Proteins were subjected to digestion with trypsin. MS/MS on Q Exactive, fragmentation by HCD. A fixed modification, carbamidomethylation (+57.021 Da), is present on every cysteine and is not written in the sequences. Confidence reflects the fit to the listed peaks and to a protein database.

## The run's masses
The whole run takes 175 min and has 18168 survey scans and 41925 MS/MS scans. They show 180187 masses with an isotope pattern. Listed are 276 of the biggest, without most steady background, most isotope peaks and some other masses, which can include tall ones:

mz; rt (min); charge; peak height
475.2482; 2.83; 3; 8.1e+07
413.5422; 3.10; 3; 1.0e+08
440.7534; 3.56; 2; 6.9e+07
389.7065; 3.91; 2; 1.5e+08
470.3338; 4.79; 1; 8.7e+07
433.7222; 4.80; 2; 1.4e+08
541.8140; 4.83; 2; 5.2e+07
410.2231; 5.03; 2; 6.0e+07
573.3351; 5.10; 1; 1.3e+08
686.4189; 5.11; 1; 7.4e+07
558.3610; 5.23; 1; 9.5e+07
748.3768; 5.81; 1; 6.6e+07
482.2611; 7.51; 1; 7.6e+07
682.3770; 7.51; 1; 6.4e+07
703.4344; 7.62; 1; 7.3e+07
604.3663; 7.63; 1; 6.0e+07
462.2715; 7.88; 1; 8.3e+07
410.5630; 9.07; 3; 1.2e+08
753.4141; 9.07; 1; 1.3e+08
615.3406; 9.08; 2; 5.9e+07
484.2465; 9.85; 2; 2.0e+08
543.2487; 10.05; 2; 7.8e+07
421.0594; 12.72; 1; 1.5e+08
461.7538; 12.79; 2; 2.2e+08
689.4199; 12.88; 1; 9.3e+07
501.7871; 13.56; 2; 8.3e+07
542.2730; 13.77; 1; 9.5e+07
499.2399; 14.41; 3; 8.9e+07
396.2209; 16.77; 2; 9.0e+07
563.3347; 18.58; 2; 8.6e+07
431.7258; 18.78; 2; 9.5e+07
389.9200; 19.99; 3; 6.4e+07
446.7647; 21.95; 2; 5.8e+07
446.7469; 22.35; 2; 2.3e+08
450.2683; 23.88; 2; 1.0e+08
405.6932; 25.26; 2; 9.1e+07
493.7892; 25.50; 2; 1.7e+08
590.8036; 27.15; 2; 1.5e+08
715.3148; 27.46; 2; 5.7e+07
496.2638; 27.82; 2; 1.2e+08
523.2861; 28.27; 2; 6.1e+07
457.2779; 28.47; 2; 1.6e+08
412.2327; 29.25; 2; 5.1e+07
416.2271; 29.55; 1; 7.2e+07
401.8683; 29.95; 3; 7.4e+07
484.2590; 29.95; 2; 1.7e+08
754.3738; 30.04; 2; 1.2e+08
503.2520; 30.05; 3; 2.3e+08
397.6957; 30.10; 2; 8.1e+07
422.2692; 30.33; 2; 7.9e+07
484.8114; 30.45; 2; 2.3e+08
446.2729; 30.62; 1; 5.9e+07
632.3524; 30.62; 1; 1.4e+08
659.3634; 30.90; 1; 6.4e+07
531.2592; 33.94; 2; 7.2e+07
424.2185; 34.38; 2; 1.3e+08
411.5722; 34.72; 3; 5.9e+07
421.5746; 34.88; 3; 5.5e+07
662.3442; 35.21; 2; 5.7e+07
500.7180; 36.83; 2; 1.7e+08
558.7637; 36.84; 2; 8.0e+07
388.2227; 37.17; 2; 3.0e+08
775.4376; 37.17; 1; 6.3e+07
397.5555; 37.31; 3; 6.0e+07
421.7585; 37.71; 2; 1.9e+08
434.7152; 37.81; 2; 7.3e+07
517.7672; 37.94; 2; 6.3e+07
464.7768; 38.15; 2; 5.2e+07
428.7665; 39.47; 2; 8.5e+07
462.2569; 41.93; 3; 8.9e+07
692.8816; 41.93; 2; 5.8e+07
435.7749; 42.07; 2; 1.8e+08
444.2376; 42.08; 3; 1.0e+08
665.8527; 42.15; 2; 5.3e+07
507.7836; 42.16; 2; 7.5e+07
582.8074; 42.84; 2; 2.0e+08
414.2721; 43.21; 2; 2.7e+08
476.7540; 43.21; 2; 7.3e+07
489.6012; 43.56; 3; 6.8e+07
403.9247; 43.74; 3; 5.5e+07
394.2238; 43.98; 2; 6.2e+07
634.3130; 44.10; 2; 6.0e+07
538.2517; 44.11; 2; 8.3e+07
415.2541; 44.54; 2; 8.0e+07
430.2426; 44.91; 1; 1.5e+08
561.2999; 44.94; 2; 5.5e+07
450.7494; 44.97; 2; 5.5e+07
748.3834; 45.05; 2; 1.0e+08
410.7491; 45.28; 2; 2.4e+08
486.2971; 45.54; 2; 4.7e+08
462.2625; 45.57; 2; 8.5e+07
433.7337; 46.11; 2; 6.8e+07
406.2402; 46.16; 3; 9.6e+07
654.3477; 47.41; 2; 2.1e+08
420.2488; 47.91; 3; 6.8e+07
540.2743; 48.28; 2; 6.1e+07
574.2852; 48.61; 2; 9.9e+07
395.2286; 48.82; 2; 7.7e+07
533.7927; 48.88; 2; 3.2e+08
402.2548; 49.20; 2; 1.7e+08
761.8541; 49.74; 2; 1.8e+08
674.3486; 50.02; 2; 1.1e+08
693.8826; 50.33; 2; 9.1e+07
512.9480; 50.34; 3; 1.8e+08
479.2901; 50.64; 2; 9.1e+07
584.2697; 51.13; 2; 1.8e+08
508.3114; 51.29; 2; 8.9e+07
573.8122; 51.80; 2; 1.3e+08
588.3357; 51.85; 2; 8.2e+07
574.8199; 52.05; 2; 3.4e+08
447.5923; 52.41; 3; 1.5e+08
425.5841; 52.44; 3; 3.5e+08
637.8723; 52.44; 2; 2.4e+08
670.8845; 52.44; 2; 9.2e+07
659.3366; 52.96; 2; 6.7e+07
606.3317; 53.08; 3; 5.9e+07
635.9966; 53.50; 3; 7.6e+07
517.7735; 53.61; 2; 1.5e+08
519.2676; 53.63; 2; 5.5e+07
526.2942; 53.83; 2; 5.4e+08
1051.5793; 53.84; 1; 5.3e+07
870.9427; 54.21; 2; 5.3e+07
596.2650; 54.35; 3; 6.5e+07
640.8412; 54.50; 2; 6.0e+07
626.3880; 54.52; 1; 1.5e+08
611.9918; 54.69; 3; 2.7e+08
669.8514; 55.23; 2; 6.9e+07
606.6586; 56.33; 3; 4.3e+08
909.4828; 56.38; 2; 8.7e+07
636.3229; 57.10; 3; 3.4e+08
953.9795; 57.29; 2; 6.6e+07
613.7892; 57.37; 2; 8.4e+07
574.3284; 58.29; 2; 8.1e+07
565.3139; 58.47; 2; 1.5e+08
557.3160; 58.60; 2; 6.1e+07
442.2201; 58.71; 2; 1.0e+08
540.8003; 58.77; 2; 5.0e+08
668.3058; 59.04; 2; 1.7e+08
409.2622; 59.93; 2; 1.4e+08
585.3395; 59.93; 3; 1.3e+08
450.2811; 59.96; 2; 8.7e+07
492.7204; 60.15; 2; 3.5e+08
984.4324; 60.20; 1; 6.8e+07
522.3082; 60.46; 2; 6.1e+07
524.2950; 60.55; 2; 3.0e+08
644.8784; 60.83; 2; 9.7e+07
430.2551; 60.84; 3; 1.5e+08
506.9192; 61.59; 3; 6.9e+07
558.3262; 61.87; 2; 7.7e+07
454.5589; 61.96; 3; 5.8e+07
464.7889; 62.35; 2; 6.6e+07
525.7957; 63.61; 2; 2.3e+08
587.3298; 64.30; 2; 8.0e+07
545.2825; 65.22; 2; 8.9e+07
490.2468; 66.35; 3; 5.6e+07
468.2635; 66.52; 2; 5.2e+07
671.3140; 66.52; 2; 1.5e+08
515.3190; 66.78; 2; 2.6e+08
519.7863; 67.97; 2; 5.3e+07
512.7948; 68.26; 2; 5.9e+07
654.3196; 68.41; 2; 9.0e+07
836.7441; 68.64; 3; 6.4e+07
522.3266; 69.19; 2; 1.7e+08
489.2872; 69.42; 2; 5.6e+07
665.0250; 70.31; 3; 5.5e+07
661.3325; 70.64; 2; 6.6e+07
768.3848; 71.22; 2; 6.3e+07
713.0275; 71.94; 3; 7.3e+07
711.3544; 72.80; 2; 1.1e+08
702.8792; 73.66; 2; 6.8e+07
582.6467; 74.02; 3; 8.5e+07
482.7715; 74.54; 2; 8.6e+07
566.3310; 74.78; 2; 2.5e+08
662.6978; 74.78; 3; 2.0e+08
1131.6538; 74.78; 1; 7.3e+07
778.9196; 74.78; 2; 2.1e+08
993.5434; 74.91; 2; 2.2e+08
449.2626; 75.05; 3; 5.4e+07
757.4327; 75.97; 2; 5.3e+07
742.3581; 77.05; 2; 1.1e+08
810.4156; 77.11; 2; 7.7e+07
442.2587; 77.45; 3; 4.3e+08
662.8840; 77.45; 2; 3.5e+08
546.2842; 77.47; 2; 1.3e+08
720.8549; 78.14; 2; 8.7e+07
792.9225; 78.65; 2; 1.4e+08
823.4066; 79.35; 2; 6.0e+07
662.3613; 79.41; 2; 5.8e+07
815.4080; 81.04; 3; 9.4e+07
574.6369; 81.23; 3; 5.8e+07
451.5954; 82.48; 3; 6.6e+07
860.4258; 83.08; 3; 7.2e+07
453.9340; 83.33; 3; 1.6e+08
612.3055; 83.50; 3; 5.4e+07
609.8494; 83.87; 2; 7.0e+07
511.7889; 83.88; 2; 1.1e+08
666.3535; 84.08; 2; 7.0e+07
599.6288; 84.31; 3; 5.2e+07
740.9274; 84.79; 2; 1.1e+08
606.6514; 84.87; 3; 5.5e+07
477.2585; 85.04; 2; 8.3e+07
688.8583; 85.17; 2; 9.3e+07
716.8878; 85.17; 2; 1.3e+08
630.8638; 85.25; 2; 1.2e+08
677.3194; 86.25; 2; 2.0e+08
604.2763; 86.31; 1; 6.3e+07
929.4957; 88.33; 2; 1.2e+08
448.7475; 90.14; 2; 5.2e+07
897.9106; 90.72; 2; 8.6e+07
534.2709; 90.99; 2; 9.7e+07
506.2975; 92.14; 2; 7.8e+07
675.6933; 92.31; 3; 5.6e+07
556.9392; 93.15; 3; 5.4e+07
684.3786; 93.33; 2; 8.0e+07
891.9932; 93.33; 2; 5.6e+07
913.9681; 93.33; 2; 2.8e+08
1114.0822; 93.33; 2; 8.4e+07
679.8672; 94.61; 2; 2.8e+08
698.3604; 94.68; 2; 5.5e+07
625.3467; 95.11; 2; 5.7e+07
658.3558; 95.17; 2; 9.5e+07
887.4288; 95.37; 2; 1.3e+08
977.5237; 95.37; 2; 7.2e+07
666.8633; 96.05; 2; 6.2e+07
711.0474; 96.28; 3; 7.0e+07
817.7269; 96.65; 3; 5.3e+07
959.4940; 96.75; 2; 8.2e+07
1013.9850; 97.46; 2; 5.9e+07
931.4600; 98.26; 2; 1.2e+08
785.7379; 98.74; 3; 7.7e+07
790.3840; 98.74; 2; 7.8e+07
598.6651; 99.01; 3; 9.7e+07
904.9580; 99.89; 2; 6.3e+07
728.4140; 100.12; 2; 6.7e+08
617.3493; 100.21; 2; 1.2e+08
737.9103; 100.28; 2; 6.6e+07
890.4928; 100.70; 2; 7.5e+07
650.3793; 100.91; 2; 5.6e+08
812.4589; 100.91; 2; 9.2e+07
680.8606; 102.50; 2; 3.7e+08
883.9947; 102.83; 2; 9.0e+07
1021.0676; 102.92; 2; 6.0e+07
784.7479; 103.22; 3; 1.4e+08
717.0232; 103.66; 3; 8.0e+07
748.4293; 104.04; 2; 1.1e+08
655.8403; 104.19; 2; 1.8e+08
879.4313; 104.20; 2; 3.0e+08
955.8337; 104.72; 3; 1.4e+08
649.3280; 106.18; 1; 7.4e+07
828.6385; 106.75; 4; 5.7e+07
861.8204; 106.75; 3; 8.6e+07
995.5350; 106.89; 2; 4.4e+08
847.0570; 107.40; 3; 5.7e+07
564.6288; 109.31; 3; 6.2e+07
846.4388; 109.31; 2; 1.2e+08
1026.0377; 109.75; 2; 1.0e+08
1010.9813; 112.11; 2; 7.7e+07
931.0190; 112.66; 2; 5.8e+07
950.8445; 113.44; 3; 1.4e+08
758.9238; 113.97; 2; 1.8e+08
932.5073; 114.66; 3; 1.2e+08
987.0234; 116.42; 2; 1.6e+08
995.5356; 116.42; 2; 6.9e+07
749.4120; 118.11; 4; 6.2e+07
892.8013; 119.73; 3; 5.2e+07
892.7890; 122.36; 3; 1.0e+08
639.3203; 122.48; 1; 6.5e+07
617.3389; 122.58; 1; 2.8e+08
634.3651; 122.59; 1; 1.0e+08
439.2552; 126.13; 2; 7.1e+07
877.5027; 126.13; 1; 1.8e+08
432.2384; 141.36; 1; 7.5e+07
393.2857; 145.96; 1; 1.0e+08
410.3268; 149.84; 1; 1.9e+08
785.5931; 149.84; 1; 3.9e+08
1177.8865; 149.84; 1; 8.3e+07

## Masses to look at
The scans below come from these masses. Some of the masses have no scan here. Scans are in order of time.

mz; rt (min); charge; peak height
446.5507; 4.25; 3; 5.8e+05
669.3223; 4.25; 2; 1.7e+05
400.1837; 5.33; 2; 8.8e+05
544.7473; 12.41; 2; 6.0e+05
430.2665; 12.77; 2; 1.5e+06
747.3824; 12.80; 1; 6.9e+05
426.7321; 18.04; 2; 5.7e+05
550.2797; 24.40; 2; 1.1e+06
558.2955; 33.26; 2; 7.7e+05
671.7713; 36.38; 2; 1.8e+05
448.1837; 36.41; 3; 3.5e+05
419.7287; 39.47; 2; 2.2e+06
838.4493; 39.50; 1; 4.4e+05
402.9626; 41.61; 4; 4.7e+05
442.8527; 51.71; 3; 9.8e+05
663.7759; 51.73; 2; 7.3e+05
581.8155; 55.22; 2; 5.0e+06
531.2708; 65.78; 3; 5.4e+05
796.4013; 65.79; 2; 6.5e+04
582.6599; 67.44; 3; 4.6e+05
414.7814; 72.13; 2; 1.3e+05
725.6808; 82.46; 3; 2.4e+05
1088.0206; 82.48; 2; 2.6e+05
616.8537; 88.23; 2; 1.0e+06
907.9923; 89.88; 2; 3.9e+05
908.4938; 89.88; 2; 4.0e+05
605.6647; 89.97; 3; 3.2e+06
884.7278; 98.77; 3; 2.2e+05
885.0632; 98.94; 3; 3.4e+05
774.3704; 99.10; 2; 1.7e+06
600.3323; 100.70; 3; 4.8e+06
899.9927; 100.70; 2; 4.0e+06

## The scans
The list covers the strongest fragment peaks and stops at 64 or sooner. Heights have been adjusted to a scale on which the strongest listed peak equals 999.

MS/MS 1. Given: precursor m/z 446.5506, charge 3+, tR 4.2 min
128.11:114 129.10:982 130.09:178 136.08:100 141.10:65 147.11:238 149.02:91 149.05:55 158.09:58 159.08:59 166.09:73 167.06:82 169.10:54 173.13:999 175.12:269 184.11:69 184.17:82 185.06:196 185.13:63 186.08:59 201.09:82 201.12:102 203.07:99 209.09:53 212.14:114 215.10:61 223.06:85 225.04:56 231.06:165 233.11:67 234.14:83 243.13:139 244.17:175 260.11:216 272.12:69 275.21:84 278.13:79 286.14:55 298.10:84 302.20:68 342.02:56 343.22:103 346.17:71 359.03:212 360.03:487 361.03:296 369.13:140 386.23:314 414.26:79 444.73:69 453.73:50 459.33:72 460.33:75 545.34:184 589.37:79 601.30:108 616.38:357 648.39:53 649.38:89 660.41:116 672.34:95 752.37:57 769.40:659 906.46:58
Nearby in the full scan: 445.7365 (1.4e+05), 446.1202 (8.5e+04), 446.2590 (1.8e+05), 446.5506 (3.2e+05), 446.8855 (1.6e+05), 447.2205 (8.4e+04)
Peak assignments: y1 +R 175.12; y5 601.30; y6 +A 672.34; y7 +P 769.40; y8 +H 906.46; y8²⁺ 453.73; b2 +SL 201.12; y1-NH3 158.09; y7-NH3 752.37; y8-H2O²⁺ 444.73; a2 173.13; a3 244.17; internal-ACH 369.13
Peptide call: SLACHPASTTHR
Match confidence: 0.99

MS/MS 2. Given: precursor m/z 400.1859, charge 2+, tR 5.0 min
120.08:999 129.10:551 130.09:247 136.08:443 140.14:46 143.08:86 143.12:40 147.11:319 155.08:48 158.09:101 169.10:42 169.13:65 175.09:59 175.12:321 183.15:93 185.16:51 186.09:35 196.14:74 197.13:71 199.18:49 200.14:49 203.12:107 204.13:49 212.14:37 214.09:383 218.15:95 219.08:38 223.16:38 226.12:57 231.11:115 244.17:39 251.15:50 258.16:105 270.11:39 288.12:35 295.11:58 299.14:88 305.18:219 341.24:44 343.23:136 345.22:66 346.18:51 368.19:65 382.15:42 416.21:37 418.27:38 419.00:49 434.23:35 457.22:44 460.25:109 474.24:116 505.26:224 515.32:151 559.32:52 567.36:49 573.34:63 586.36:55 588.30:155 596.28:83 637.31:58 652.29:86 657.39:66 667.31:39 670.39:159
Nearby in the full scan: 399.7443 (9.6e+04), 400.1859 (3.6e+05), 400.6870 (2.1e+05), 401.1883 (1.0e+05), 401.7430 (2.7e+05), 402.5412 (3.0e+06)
Peak assignments: y1 +K 147.11; y2 +A 218.15; y3 +S 305.18; y4 +E 434.23; y5 +A 505.26; y6 +M[Oxidation] 652.29; b2 +FM[Oxidation] 295.11; y1-H2O 129.10; y1-NH3 130.09; y2-H2O 200.14; y4-H2O 416.21; y6-CH4SO 588.30; b2-CH4SO 231.11; precursor-CH4SO²⁺ 368.19; internal-AES-H2O 270.11; internal-AES 288.12; imm. F 120.08
Peptide call: FM[Oxidation]AESAK
Match confidence: 0.99
Further peaks fit a co-eluting peptide: KPIDVAR/2 at m/z 399.74, with y1 175.12; y3 345.22; y4 460.25; y5 573.34; y6 670.39

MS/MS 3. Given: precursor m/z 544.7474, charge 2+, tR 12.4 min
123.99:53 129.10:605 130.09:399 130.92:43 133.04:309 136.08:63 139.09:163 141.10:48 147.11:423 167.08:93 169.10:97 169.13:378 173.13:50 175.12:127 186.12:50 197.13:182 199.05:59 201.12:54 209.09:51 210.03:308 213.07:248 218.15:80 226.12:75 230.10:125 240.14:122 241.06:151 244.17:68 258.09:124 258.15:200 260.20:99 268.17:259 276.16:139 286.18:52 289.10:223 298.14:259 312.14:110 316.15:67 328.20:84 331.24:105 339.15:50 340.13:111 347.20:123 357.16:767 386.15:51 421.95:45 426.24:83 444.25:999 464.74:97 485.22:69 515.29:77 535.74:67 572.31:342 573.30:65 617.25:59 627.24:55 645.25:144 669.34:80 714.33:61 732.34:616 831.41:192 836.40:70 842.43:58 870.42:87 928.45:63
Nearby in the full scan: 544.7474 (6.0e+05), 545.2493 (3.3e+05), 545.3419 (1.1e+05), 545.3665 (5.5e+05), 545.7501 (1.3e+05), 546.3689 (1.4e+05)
Peak assignments: y1 +K 147.11; y2 +E 276.16; y3 +A 347.20; y4 +P 444.25; y5 +A 515.29; y5²⁺ 258.15; y6 +G 572.31; y7 +C 732.34; y8 +V 831.41; y9 +P 928.45; y9²⁺ 464.74; b2 +CP 258.09; b3 +V 357.16; b6 +CGA 645.25; y1-H2O 129.10; y1-NH3 130.09; y4-H2O 426.24; y7-H2O 714.33; b3-H2O 339.15; b6-H2O 627.24; a1 133.04; a2 230.10; precursor-H2O²⁺ 535.74; internal-AP-CO 141.10; internal-AP 169.10; internal-PV-CO 169.13; internal-PV 197.13; internal-GAP 226.12; internal-APA 240.14; internal-CGA 289.10; internal-PAE 298.14; internal-CGAP 386.15; internal-PVCGA 485.22
Peptide call: CPVCGAPAEK
Match confidence: 0.99

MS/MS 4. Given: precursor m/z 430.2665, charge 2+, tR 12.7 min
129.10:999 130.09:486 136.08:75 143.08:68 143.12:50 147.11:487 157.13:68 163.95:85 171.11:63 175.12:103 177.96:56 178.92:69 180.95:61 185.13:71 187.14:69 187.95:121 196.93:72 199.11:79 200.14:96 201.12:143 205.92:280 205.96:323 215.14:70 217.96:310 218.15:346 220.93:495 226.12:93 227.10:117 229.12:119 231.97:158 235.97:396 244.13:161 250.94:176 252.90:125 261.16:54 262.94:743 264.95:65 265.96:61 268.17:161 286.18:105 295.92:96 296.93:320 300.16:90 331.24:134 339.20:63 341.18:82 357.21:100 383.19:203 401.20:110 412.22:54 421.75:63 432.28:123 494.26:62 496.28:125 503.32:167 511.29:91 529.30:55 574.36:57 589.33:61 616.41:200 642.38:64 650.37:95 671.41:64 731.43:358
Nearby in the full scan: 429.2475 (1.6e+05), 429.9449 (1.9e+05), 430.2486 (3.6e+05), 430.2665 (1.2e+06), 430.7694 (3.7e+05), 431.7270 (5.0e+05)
Peak assignments: y1 +K 147.11; y2 +A 218.15; y3 +L 331.24; y4 +T 432.28; y5 +A 503.32; y6 +L 616.41; y7 +D 731.43; b2 +KD 244.13; b3 +L 357.21; b5 +AT 529.30; b6 +L 642.38; y1-H2O 129.10; y1-NH3 130.09; y2-H2O 200.14; y2-NH3 201.12; b2-H2O 226.12; b2-NH3 227.10; b3-H2O 339.20; b5-H2O 511.29; precursor-NH3²⁺ 421.75; internal-LAT-H2O 268.17; internal-LAT 286.18; internal-DLA 300.16; internal-DLAT 401.20
Peptide call: KDLATLAK
Match confidence: 0.99

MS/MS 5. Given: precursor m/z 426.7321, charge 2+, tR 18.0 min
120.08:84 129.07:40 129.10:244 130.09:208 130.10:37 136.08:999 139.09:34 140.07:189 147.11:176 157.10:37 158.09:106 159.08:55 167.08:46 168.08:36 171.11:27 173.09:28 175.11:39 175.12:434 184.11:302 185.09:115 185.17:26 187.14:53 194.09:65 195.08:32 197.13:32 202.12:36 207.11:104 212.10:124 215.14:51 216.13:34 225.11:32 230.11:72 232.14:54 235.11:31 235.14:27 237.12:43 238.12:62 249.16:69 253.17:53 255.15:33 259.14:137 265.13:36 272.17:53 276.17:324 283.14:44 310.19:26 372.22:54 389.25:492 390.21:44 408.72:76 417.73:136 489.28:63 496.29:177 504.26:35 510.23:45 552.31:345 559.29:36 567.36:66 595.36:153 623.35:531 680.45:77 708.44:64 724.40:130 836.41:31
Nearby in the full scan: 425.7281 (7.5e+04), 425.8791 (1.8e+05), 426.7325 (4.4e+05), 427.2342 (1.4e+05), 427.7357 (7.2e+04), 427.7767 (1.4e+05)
Peak assignments: y1 +R 175.12; y2 +T 276.17; y3 +L 389.25; y4 +Y 552.31; y5 +A 623.35; y6 +T 724.40; b2 +QT 230.11; y1-NH3 158.09; y2-NH3 259.14; y3-NH3 372.22; b2-H2O 212.10; b3-H2O 283.14; b5-H2O 559.29; a2 202.12; precursor-H2O²⁺ 417.73; internal-TA 173.09; internal-LT-CO 187.14; internal-LT-H2O 197.13; internal-AY-CO 207.11; internal-LT 215.14; internal-AY 235.11; imm. Y 136.08
Peptide call: QTAYLTR
Match confidence: 0.99

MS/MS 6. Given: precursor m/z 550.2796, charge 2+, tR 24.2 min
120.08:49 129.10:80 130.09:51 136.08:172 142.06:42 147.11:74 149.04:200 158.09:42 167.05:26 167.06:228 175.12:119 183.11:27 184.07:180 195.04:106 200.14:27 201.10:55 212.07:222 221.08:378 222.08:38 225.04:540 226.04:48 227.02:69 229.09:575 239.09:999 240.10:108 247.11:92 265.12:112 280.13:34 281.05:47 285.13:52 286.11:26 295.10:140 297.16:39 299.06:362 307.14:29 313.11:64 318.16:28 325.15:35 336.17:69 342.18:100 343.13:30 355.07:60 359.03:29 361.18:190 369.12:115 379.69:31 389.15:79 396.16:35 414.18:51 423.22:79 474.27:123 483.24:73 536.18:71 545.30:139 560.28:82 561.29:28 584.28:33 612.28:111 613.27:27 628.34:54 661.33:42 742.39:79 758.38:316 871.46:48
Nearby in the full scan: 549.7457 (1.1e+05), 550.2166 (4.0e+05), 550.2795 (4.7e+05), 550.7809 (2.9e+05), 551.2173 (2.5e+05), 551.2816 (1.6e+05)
Peak assignments: y1 +K 147.11; y3 +FE 423.22; y4 +H 560.28; y5 +T 661.33; y6 +P 758.38; y6²⁺ 379.69; y7 +I 871.46; b2 +NN 229.09; b3 +I 342.18; y1-H2O 129.10; y1-NH3 130.09; b2-NH3 212.07; b3-NH3 325.15; a2 201.10; internal-PTH-H2O 318.16; internal-PTH 336.17; internal-HFE-H2O 396.16; internal-HFE 414.18; internal-PTHF 483.24; internal-PTHFE 612.28; imm. F 120.08
Peptide call: NNIPTHFEK
Match confidence: 0.99

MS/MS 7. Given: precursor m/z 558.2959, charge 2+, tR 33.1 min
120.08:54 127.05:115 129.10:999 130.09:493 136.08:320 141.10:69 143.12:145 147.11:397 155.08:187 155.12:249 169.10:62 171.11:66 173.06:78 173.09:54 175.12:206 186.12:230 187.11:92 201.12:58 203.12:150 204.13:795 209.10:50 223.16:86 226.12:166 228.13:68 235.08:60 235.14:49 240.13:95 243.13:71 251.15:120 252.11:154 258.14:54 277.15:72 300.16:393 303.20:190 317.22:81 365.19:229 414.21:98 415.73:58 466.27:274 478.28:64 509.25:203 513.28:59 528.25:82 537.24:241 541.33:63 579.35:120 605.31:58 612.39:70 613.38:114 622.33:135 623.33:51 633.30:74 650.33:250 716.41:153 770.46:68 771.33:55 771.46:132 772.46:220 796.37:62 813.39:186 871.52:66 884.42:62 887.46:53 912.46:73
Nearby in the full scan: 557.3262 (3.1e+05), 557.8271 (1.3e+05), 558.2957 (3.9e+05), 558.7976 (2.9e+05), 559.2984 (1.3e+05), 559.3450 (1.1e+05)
Peak assignments: y1 +K 147.11; y2 +G 204.13; y3 +V 303.20; y4 +Y 466.27; y5 +I 579.35; y6 +H 716.41; y7²⁺ +N 415.73; b2 +GD 173.06; b5 +LNH 537.24; b6 +I 650.33; b7 +Y 813.39; b8 +V 912.46; y1-H2O 129.10; y1-NH3 130.09; y2-H2O 186.12; y2-NH3 187.11; b6-NH3 633.30; a3 258.14; a5 509.25; a6 622.33; internal-LNH 365.19; internal-HIY 414.21; internal-LNHI 478.28; internal-NHIY 528.25; imm. Y 136.08
Peptide call: GDLNHIYVGK
Match confidence: 0.99

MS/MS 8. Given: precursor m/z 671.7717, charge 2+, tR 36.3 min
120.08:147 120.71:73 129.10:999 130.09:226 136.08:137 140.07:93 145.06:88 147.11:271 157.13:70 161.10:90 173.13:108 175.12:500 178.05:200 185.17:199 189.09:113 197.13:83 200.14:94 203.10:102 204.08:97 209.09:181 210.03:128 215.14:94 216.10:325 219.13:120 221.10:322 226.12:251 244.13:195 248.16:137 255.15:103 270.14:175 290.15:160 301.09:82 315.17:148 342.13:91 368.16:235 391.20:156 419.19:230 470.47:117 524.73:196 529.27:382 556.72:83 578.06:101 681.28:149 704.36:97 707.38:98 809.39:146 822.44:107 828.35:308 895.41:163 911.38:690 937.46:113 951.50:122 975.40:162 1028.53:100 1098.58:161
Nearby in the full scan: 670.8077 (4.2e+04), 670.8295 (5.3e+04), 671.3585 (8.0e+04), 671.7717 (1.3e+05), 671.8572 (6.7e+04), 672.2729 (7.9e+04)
Peak assignments: y1 +R 175.12; y2 +D 290.15; y3 +E 419.19; y5 +FD 681.28; y6 +F 828.35; y7 +M[Oxidation] 975.40; y8²⁺ +H 556.72; b3 +TEH 368.16; y7-CH4SO 911.38; y8-CH4SO²⁺ 524.73; a2 203.10; imm. F 120.08
Peptide call: TEHM[Oxidation]FFDEDR
Match confidence: 0.99

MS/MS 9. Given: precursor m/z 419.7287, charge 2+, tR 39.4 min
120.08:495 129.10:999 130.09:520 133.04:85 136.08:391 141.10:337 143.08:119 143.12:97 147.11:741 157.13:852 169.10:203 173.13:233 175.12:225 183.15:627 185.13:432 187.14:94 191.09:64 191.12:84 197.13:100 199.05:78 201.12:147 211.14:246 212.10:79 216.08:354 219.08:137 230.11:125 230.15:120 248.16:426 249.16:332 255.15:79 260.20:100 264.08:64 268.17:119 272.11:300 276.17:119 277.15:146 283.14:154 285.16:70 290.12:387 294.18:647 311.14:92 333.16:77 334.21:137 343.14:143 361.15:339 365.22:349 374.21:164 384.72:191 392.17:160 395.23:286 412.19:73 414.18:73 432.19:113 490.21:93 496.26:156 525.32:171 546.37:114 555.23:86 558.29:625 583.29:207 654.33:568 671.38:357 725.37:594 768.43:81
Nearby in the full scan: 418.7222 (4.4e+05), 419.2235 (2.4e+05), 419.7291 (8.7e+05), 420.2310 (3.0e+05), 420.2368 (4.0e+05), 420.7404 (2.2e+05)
Peak assignments: y1 +K 147.11; y2 +F 294.18; y3 +A 365.22; y4 +M 496.26; y5 +S 583.29; y6 +A 654.33; y7 +A 725.37; b2 +IA 185.13; y1-H2O 129.10; y1-NH3 130.09; y2-H2O 276.17; y2-NH3 277.15; y5-H2O²⁺ 283.14; a2 157.13; internal-AAS-H2O 212.10; internal-AAS 230.11; internal-ASM-H2O 272.11; internal-ASM 290.12; internal-AASM 361.15; imm. F 120.08
Peptide call: IAASMAFK
Match confidence: 0.99

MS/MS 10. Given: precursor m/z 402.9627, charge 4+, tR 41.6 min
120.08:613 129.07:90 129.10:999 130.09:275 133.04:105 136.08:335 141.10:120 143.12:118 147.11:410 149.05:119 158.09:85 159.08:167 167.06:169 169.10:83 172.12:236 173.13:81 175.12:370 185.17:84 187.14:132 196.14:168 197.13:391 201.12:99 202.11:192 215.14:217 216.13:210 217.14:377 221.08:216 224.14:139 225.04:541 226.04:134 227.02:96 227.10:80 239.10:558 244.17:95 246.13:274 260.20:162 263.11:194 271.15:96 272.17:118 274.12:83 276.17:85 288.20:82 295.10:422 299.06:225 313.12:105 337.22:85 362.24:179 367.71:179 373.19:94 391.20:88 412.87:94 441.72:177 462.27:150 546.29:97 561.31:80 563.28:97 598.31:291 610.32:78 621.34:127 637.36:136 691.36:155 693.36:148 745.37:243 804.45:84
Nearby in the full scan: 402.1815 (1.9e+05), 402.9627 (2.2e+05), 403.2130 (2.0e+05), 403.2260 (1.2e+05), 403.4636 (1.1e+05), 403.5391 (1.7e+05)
Peak assignments: y1 +R 175.12; y2 +T 276.17; y4²⁺ +HQ 271.15; y5 +G 598.31; y6 +F 745.37; y6²⁺ 373.19; y7²⁺ +H 441.72; y10²⁺ +SGV 563.28; y1-NH3 158.09; b2-H2O 224.14; b3-H2O 337.22; b6-H2O 610.32; imm. F 120.08
Peptide call: QLLESGVHFGHQTR
Match confidence: 0.99

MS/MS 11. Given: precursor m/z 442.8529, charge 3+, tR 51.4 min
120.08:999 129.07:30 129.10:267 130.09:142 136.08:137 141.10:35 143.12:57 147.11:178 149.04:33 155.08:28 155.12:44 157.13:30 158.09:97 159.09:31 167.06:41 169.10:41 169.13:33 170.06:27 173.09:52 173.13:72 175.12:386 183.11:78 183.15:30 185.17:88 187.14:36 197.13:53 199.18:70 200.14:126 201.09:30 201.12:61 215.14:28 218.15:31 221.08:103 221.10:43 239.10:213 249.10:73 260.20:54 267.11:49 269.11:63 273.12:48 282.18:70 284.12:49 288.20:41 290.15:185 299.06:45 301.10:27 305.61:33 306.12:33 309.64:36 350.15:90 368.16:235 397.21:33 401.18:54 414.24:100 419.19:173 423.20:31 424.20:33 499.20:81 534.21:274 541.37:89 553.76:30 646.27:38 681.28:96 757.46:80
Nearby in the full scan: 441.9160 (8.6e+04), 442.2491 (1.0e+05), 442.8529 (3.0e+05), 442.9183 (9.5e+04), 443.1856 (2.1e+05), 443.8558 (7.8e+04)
Compared with scan 8, the neutral mass is about 15.99 Da lighter. Recurring here: that scan's b3, y1, y2, y3 and y5.
Peak assignments: y1 +R 175.12; y2 +D 290.15; y3 +E 419.19; y4 +D 534.21; y5 +F 681.28; b3 +TEH 368.16; b4 +M 499.20; b5 +F 646.27; y1-NH3 158.09; y2-NH3 273.12; y3-H2O 401.18; b3-H2O 350.15; internal-EH-H2O 249.10; internal-EH 267.11; internal-HM 269.11; imm. F 120.08
Peptide call: TEHMFFDEDR
Match confidence: 0.99

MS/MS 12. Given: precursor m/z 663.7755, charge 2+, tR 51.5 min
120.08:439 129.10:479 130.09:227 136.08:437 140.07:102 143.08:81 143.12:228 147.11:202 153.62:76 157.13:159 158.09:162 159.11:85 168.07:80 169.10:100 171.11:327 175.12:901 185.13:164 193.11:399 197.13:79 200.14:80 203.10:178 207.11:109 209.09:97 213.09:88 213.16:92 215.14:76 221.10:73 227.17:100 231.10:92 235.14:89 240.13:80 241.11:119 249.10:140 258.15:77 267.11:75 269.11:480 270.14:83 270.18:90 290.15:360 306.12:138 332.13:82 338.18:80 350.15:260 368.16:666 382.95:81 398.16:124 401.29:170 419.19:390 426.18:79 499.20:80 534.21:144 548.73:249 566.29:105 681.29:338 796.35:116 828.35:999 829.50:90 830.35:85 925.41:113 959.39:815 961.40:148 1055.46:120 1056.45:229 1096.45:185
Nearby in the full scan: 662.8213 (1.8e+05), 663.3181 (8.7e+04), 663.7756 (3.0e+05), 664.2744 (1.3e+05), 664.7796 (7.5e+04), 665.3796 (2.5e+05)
Same neutral mass as scan 11, at another charge and at about the same time. Shared peaks include scan 11's b3, b4, y1, y2, y3, y4 and y5.
Peak assignments: y1 +R 175.12; y2 +D 290.15; y3 +E 419.19; y4 +D 534.21; y5 +F 681.29; y6 +F 828.35; y7 +M 959.39; y8 +H 1096.45; y8²⁺ 548.73; b2 +TE 231.10; b3 +H 368.16; b4 +M 499.20; y1-NH3 158.09; b2-H2O 213.09; b3-H2O 350.15; a2 203.10; internal-HM-CO 241.11; internal-EH-H2O 249.10; internal-EH 267.11; internal-HM 269.11; internal-MFF 426.18; imm. F 120.08
Peptide call: TEHMFFDEDR
Match confidence: 0.99

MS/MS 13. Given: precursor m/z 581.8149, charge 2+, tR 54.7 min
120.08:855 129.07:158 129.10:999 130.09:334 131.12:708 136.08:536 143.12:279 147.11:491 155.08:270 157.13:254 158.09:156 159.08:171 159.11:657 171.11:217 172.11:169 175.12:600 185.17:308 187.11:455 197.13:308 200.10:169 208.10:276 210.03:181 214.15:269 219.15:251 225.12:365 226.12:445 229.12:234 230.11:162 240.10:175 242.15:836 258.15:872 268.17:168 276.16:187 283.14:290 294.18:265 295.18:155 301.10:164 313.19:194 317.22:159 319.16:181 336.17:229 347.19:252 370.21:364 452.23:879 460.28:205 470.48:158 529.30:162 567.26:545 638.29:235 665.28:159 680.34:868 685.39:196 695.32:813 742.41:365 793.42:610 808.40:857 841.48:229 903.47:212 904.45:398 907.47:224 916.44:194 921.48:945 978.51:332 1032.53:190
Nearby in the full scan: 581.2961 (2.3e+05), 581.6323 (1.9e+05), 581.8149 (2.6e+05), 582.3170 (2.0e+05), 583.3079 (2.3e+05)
Peak assignments: y1 +R 175.12; y3 +YN 452.23; y4 +D 567.26; y5 +L 680.34; y6 +I 793.42; y7 +Q 921.48; b2 +LQ 242.15; b3 +Q 370.21; y1-NH3 158.09; y7-H2O 903.47; y7-NH3 904.45; y8-NH3 1032.53; b2-NH3 225.12; a2 214.15; imm. Y 136.08
Peptide call: LQQILDYNR
Match confidence: 0.99
Further peaks fit a co-eluting peptide: QAIDGDTAQVGPQIAEK/3 at m/z 580.96, with y1 147.11; b2 200.10; y2 276.16; b3 313.19; y3 347.19; y4 460.28; y6 685.39; y7 742.41; y8 841.48

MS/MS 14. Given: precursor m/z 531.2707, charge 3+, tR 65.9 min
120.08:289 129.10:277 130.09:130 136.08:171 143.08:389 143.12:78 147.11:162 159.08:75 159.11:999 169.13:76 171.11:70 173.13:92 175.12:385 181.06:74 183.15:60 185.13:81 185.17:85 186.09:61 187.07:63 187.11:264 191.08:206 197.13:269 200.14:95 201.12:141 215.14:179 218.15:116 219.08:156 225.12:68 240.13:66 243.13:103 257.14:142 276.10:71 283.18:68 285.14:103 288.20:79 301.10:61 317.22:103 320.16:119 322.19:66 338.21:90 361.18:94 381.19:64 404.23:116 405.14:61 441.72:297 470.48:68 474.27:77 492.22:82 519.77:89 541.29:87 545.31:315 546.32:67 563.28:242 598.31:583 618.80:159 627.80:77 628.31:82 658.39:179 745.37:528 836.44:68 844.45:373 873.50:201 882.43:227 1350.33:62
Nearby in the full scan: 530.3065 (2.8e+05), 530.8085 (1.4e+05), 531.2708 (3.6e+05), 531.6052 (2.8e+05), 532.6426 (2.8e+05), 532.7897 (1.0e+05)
Compared with scan 10, this peptide measures about 17.03 Da lighter. Shared peaks include scan 10's y1, y5, y6, y7²⁺ and y10²⁺.
Peak assignments: y1 +R 175.12; y3 +QT 404.23; y4 +H 541.29; y5 +G 598.31; y6 +F 745.37; y7 +H 882.43; y7²⁺ 441.72; y9²⁺ +GV 519.77; y10²⁺ +S 563.28; y11²⁺ +E 627.80; b2 +[Gln->pyro-Glu]-QL 225.12; b3 +L 338.21; y11-H2O²⁺ 618.80; a2 197.13; internal-SGVH 381.19; imm. F 120.08; y11²⁺ isotope 628.31
Peptide call: [Gln->pyro-Glu]-QLLESGVHFGHQTR
Match confidence: 0.99

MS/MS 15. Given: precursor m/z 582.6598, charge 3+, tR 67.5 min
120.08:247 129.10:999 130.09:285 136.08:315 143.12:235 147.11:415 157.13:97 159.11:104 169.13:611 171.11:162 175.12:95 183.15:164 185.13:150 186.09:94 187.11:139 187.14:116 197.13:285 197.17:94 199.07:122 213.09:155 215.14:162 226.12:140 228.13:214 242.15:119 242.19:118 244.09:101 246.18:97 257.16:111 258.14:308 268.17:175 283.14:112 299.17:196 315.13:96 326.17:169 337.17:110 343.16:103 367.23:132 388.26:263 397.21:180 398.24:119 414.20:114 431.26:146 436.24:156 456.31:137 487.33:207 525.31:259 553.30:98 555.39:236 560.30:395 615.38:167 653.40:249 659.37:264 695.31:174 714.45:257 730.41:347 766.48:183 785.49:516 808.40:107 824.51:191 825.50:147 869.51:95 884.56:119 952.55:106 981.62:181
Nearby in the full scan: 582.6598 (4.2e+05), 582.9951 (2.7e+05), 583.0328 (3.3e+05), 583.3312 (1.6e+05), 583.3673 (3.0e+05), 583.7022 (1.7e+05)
Peak assignments: y1 +K 147.11; y2 +V 246.18; y3²⁺ +A 159.11; y4 +N 431.26; y5 +E 560.30; y6 +V 659.37; y7 +A 730.41; b4 456.31; b5 +V 555.39; y1-H2O 129.10; y1-NH3 130.09; b9-H2O 869.51
Peptide call: KTLLVTSGSEAVENAVK
Match confidence: 0.99

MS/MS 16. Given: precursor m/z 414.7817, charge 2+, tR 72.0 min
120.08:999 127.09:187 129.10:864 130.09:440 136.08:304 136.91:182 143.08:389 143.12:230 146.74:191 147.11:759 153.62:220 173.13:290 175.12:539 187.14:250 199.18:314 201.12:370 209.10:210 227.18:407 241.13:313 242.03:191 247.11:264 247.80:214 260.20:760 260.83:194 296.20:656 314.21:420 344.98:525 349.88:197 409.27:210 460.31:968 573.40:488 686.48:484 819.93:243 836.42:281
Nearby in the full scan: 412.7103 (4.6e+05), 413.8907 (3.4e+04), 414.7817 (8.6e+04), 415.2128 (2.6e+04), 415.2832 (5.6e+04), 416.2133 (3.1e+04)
Peak assignments: y1 +K 147.11; y2 +L 260.20; y4 +SI 460.31; y5 +I 573.40; y6 +L 686.48; b2 +AA 143.08; y1-H2O 129.10; y1-NH3 130.09; internal-LIS-H2O 296.20; internal-LIS 314.21
Peptide call: AALISILK
Match confidence: 0.98

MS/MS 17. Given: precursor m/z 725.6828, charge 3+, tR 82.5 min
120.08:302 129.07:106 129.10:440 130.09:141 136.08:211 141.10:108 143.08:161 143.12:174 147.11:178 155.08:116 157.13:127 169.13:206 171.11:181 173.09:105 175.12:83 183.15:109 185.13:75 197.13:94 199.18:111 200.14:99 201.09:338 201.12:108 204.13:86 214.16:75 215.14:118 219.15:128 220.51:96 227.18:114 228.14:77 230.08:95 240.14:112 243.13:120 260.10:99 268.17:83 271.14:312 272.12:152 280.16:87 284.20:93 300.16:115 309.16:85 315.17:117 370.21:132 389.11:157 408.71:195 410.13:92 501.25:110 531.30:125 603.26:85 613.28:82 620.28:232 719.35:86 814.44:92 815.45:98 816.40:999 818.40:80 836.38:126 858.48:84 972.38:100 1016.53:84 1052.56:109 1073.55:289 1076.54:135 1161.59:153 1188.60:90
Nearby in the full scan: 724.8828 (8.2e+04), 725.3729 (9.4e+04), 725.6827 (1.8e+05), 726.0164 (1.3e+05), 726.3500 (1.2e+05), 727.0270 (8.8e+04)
Peak assignments: y1 +K 147.11; y2 +G 204.13; y5 +CQQ 620.28; y6 +V 719.35; y7 +P 816.40; y7²⁺ 408.71; y9 +SL 1016.53; y10 +G 1073.55; b2 +AA 143.08; b3 +Q 271.14; b4 +V 370.21; b5 +M 501.25; y1-H2O 129.10; y1-NH3 130.09; y3-NH3 315.17; y5-NH3 603.26; b9-NH3 972.38; internal-PVCQQ 613.28
Peptide call: AAQVMMENNIGSLPVCQQGK
Match confidence: 0.99

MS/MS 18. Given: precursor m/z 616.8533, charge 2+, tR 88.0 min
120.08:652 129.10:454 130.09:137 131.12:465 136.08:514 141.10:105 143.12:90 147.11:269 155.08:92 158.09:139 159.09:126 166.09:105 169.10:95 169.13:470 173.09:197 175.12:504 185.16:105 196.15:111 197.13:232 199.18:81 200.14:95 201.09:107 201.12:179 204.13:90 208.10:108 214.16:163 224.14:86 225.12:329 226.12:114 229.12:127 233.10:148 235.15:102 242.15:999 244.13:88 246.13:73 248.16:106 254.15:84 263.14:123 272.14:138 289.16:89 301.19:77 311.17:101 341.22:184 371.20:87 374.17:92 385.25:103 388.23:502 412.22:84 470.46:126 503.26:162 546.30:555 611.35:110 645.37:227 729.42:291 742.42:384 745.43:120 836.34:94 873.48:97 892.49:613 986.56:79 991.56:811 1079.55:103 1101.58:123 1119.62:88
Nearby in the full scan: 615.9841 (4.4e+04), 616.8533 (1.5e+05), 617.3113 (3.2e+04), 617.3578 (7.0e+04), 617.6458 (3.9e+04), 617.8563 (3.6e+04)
Peak assignments: y1 +R 175.12; y2 +N 289.16; y3 +V 388.23; y4 +D 503.26; y6 +IL 729.42; y7 +Y 892.49; y8 +V 991.56; y9 +Q 1119.62; b2 +IQ 242.15; b3 +V 341.22; y1-NH3 158.09; y2-NH3 272.14; y3-NH3 371.20; b2-H2O 224.14; b2-NH3 225.12; a2 214.16; internal-LD-CO 201.12; internal-LD 229.12; internal-VY-CO 235.15; internal-VY 263.14; imm. Y 136.08
Peptide call: IQVYILDVNR
Match confidence: 0.99

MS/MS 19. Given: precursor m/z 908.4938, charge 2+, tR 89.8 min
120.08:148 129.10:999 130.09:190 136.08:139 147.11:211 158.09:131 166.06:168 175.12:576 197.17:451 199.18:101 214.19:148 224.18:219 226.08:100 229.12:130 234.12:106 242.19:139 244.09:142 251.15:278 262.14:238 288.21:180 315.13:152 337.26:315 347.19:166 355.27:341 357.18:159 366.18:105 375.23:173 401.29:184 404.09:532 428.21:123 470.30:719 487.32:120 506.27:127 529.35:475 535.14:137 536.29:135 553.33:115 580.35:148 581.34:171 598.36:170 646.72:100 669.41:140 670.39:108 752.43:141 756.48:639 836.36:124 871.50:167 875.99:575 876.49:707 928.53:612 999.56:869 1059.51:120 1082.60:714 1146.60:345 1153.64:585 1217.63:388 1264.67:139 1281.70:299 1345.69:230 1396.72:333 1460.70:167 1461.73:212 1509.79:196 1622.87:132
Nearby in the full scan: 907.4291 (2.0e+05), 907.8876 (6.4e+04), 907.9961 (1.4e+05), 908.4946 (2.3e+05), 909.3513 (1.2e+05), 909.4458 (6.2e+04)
Peak assignments: y1 +R 175.12; y2 +L 288.21; y3 +L 401.29; y5 +GA 529.35; y7 +NI 756.48; y8 +D 871.50; y9 +G 928.53; y10 +A 999.56; y11 +M[Oxidation] 1146.60; y12 +A 1217.63; y13 +Q 1345.69; y14 +D 1460.70; b2 +KL 242.19; b3 +L 355.27; b4 +D 470.30; b5 +Q 598.36; b6 +A 669.41; b10 1059.51; y1-NH3 158.09; y11-CH4SO 1082.60; y12-CH4SO 1153.64; y13-CH4SO 1281.70; y14-CH4SO 1396.72; b2-H2O 224.18; b3-H2O 337.26; b5-H2O 580.35; b5-NH3 581.34; b7-CH4SO 752.43; b15-H2O 1509.79; b16-H2O 1622.87; a2 214.19; precursor-CH4SO²⁺ 875.99; internal-LD 229.12; internal-DQ 244.09; internal-DQA 315.13; internal-LDQ 357.18; internal-LDQA 428.21; precursor-CH4SO²⁺ isotope 876.49
Peptide call: KLLDQAM[Oxidation]AGDNIGALLR at M+1
Match confidence: 0.99

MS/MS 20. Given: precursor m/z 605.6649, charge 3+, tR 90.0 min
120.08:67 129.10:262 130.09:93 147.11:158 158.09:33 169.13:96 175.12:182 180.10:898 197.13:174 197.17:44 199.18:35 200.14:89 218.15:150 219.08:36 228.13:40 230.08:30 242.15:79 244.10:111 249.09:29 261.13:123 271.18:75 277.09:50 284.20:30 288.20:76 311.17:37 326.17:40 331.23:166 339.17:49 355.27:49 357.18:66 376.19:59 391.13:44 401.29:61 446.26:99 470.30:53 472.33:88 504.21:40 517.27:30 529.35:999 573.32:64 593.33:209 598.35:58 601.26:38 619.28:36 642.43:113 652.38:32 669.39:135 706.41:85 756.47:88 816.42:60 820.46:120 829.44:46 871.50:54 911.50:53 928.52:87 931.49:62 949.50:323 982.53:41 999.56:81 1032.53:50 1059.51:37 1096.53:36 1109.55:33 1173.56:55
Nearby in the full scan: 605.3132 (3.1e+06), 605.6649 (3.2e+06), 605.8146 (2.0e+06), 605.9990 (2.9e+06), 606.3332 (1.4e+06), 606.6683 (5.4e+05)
Peak assignments: y1 +R 175.12; y2 +L 288.20; y3 +L 401.29; y4 +A 472.33; y5 +G 529.35; y6 +I 642.43; y7 +N 756.47; y8 +D 871.50; y9 +G 928.52; y10 +A 999.56; b3 +KLL 355.27; b4 +D 470.30; b5 +Q 598.35; b6 +A 669.39; b7 +M[Oxidation] 816.42; b10 +AGD 1059.51; b11 +N 1173.56; y1-NH3 158.09; y2-NH3 271.18; y9-NH3 911.50; y10-NH3 982.53; b3-H2O²⁺ 169.13; internal-IGA 242.15; internal-AGD 244.10; internal-LDQ 357.18; internal-M[Oxidation]AGD 391.13
Peptide call: KLLDQAM[Oxidation]AGDNIGALLR
Match confidence: 0.99

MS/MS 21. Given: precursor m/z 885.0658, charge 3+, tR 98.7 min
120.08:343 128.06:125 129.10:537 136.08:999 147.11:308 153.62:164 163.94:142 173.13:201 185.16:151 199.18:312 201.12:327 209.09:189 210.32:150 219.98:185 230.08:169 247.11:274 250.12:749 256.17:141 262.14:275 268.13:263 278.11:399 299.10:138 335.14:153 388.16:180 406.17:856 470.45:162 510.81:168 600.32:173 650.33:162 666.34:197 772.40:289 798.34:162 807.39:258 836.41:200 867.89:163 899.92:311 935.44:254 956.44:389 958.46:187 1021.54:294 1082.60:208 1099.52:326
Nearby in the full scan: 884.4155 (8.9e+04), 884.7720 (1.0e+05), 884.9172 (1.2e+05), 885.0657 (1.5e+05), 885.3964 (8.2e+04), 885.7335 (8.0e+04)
Peak assignments: y1 +K 147.11; y2 +D 262.14; y5 +YQL 666.34; y15²⁺ 899.92; b2 +NY 278.11; b3 +Q 406.17; y1-H2O 129.10; b3-H2O 388.16; a2 250.12; imm. F 120.08; imm. Y 136.08
Peptide call: NYQYPSTPSISHM[Oxidation]FAMDYQLDK at M+1
Match confidence: 0.45
Other candidates: NYQYPSTPSISHMFAM[Oxidation]DYQLDK at M+1 (0.40); anything else (0.15)

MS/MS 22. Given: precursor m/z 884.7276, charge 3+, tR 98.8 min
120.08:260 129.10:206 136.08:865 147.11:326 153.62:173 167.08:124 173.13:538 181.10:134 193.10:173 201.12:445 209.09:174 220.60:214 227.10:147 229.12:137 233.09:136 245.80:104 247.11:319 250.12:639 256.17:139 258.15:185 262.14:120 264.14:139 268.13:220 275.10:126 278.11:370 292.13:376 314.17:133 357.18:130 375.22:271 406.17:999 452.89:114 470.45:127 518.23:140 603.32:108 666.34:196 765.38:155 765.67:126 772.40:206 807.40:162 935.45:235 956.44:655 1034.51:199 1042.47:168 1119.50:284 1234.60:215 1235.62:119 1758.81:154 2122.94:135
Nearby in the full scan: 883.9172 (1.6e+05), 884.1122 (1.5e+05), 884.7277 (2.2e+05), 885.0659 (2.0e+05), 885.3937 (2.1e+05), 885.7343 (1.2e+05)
Peak assignments: y1 +K 147.11; y2 +D 262.14; y3 +L 375.22; y5 +YQ 666.34; y18²⁺ 1042.47; b2 +NY 278.11; b3 +Q 406.17; y1-H2O 129.10; y8-CH4SO 935.45; a2 250.12; internal-QLD 357.18; imm. F 120.08; imm. Y 136.08
Peptide call: NYQYPSTPSISHMFAM[Oxidation]DYQLDK
Match confidence: 0.45
Other candidates: NYQYPSTPSISHM[Oxidation]FAMDYQLDK (0.45)

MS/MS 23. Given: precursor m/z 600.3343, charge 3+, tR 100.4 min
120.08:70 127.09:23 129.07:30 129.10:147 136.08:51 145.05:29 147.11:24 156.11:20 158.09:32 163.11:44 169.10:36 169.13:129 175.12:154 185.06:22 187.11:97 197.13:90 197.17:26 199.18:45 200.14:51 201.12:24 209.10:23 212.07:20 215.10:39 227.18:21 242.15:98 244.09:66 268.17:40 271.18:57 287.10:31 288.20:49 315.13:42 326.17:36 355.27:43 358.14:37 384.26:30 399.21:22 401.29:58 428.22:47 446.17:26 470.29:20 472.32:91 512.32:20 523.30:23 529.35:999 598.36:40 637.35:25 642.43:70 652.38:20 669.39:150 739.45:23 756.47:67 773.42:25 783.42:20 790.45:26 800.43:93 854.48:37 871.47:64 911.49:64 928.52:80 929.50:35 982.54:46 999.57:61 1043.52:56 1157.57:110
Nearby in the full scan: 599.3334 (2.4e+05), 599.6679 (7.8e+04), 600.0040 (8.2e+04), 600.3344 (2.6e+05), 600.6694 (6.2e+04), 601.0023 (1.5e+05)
Against scan 20, this peptide measures about 15.99 Da lighter. Recurring here: scan 20's y2, y3, y4, y5, y6, y7, y9 and y10. Moved by the same mass: scan 20's b7 to 800.43, b10 to 1043.52, b11 to 1157.57.
Peak assignments: y1 +R 175.12; y2 +L 288.20; y3 +L 401.29; y4 +A 472.32; y5 +G 529.35; y6 +I 642.43; y7 +N 756.47; y9 +GD 928.52; y10 +A 999.57; b3 +KLL 355.27; b4 +D 470.29; b5 +Q 598.36; b6 +A 669.39; b7 +M 800.43; b8 +A 871.47; b10 +GD 1043.52; b11 +N 1157.57; y1-NH3 158.09; y2-NH3 271.18; y3-NH3 384.26; y5-NH3 512.32; y7-NH3 739.45; y8-NH3 854.48; y9-NH3 911.49; y10-NH3 982.54; b3-H2O²⁺ 169.13; internal-AG 129.07; internal-LL-CO 199.18; internal-LL 227.18; internal-IGA 242.15; internal-DQ 244.09; internal-GDN 287.10; internal-DQA 315.13; internal-AGDN 358.14; internal-LDQA 428.22; internal-DQAM 446.17
Peptide call: KLLDQAMAGDNIGALLR
Match confidence: 0.99

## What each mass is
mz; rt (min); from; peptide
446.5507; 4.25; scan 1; SLACHPASTTHR
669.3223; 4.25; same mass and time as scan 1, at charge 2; SLACHPASTTHR
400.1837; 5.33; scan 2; FM[Oxidation]AESAK
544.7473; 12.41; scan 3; CPVCGAPAEK
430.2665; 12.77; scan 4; KDLATLAK
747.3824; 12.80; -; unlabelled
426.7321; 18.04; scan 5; QTAYLTR
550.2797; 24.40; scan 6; NNIPTHFEK
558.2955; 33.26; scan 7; GDLNHIYVGK
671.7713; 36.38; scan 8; TEHM[Oxidation]FFDEDR
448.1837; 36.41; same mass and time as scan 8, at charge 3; TEHM[Oxidation]FFDEDR
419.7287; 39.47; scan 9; IAASMAFK
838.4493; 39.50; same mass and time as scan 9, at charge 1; IAASMAFK
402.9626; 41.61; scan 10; QLLESGVHFGHQTR
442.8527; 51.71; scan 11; TEHMFFDEDR
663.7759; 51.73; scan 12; TEHMFFDEDR
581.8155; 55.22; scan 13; LQQILDYNR
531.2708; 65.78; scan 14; [Gln->pyro-Glu]-QLLESGVHFGHQTR
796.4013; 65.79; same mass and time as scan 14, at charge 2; [Gln->pyro-Glu]-QLLESGVHFGHQTR
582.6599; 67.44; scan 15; KTLLVTSGSEAVENAVK
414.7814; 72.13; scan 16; AALISILK
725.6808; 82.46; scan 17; AAQVMMENNIGSLPVCQQGK
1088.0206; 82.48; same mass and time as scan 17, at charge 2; AAQVMMENNIGSLPVCQQGK
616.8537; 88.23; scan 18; IQVYILDVNR
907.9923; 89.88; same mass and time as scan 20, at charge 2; KLLDQAM[Oxidation]AGDNIGALLR
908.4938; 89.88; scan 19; KLLDQAM[Oxidation]AGDNIGALLR at M+1
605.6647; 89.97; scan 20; KLLDQAM[Oxidation]AGDNIGALLR
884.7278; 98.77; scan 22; NYQYPSTPSISHMFAM[Oxidation]DYQLDK (site uncertain)
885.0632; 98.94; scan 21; NYQYPSTPSISHM[Oxidation]FAMDYQLDK at M+1 (site uncertain)
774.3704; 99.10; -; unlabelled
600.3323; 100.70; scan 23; KLLDQAMAGDNIGALLR
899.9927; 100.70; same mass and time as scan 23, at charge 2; KLLDQAMAGDNIGALLR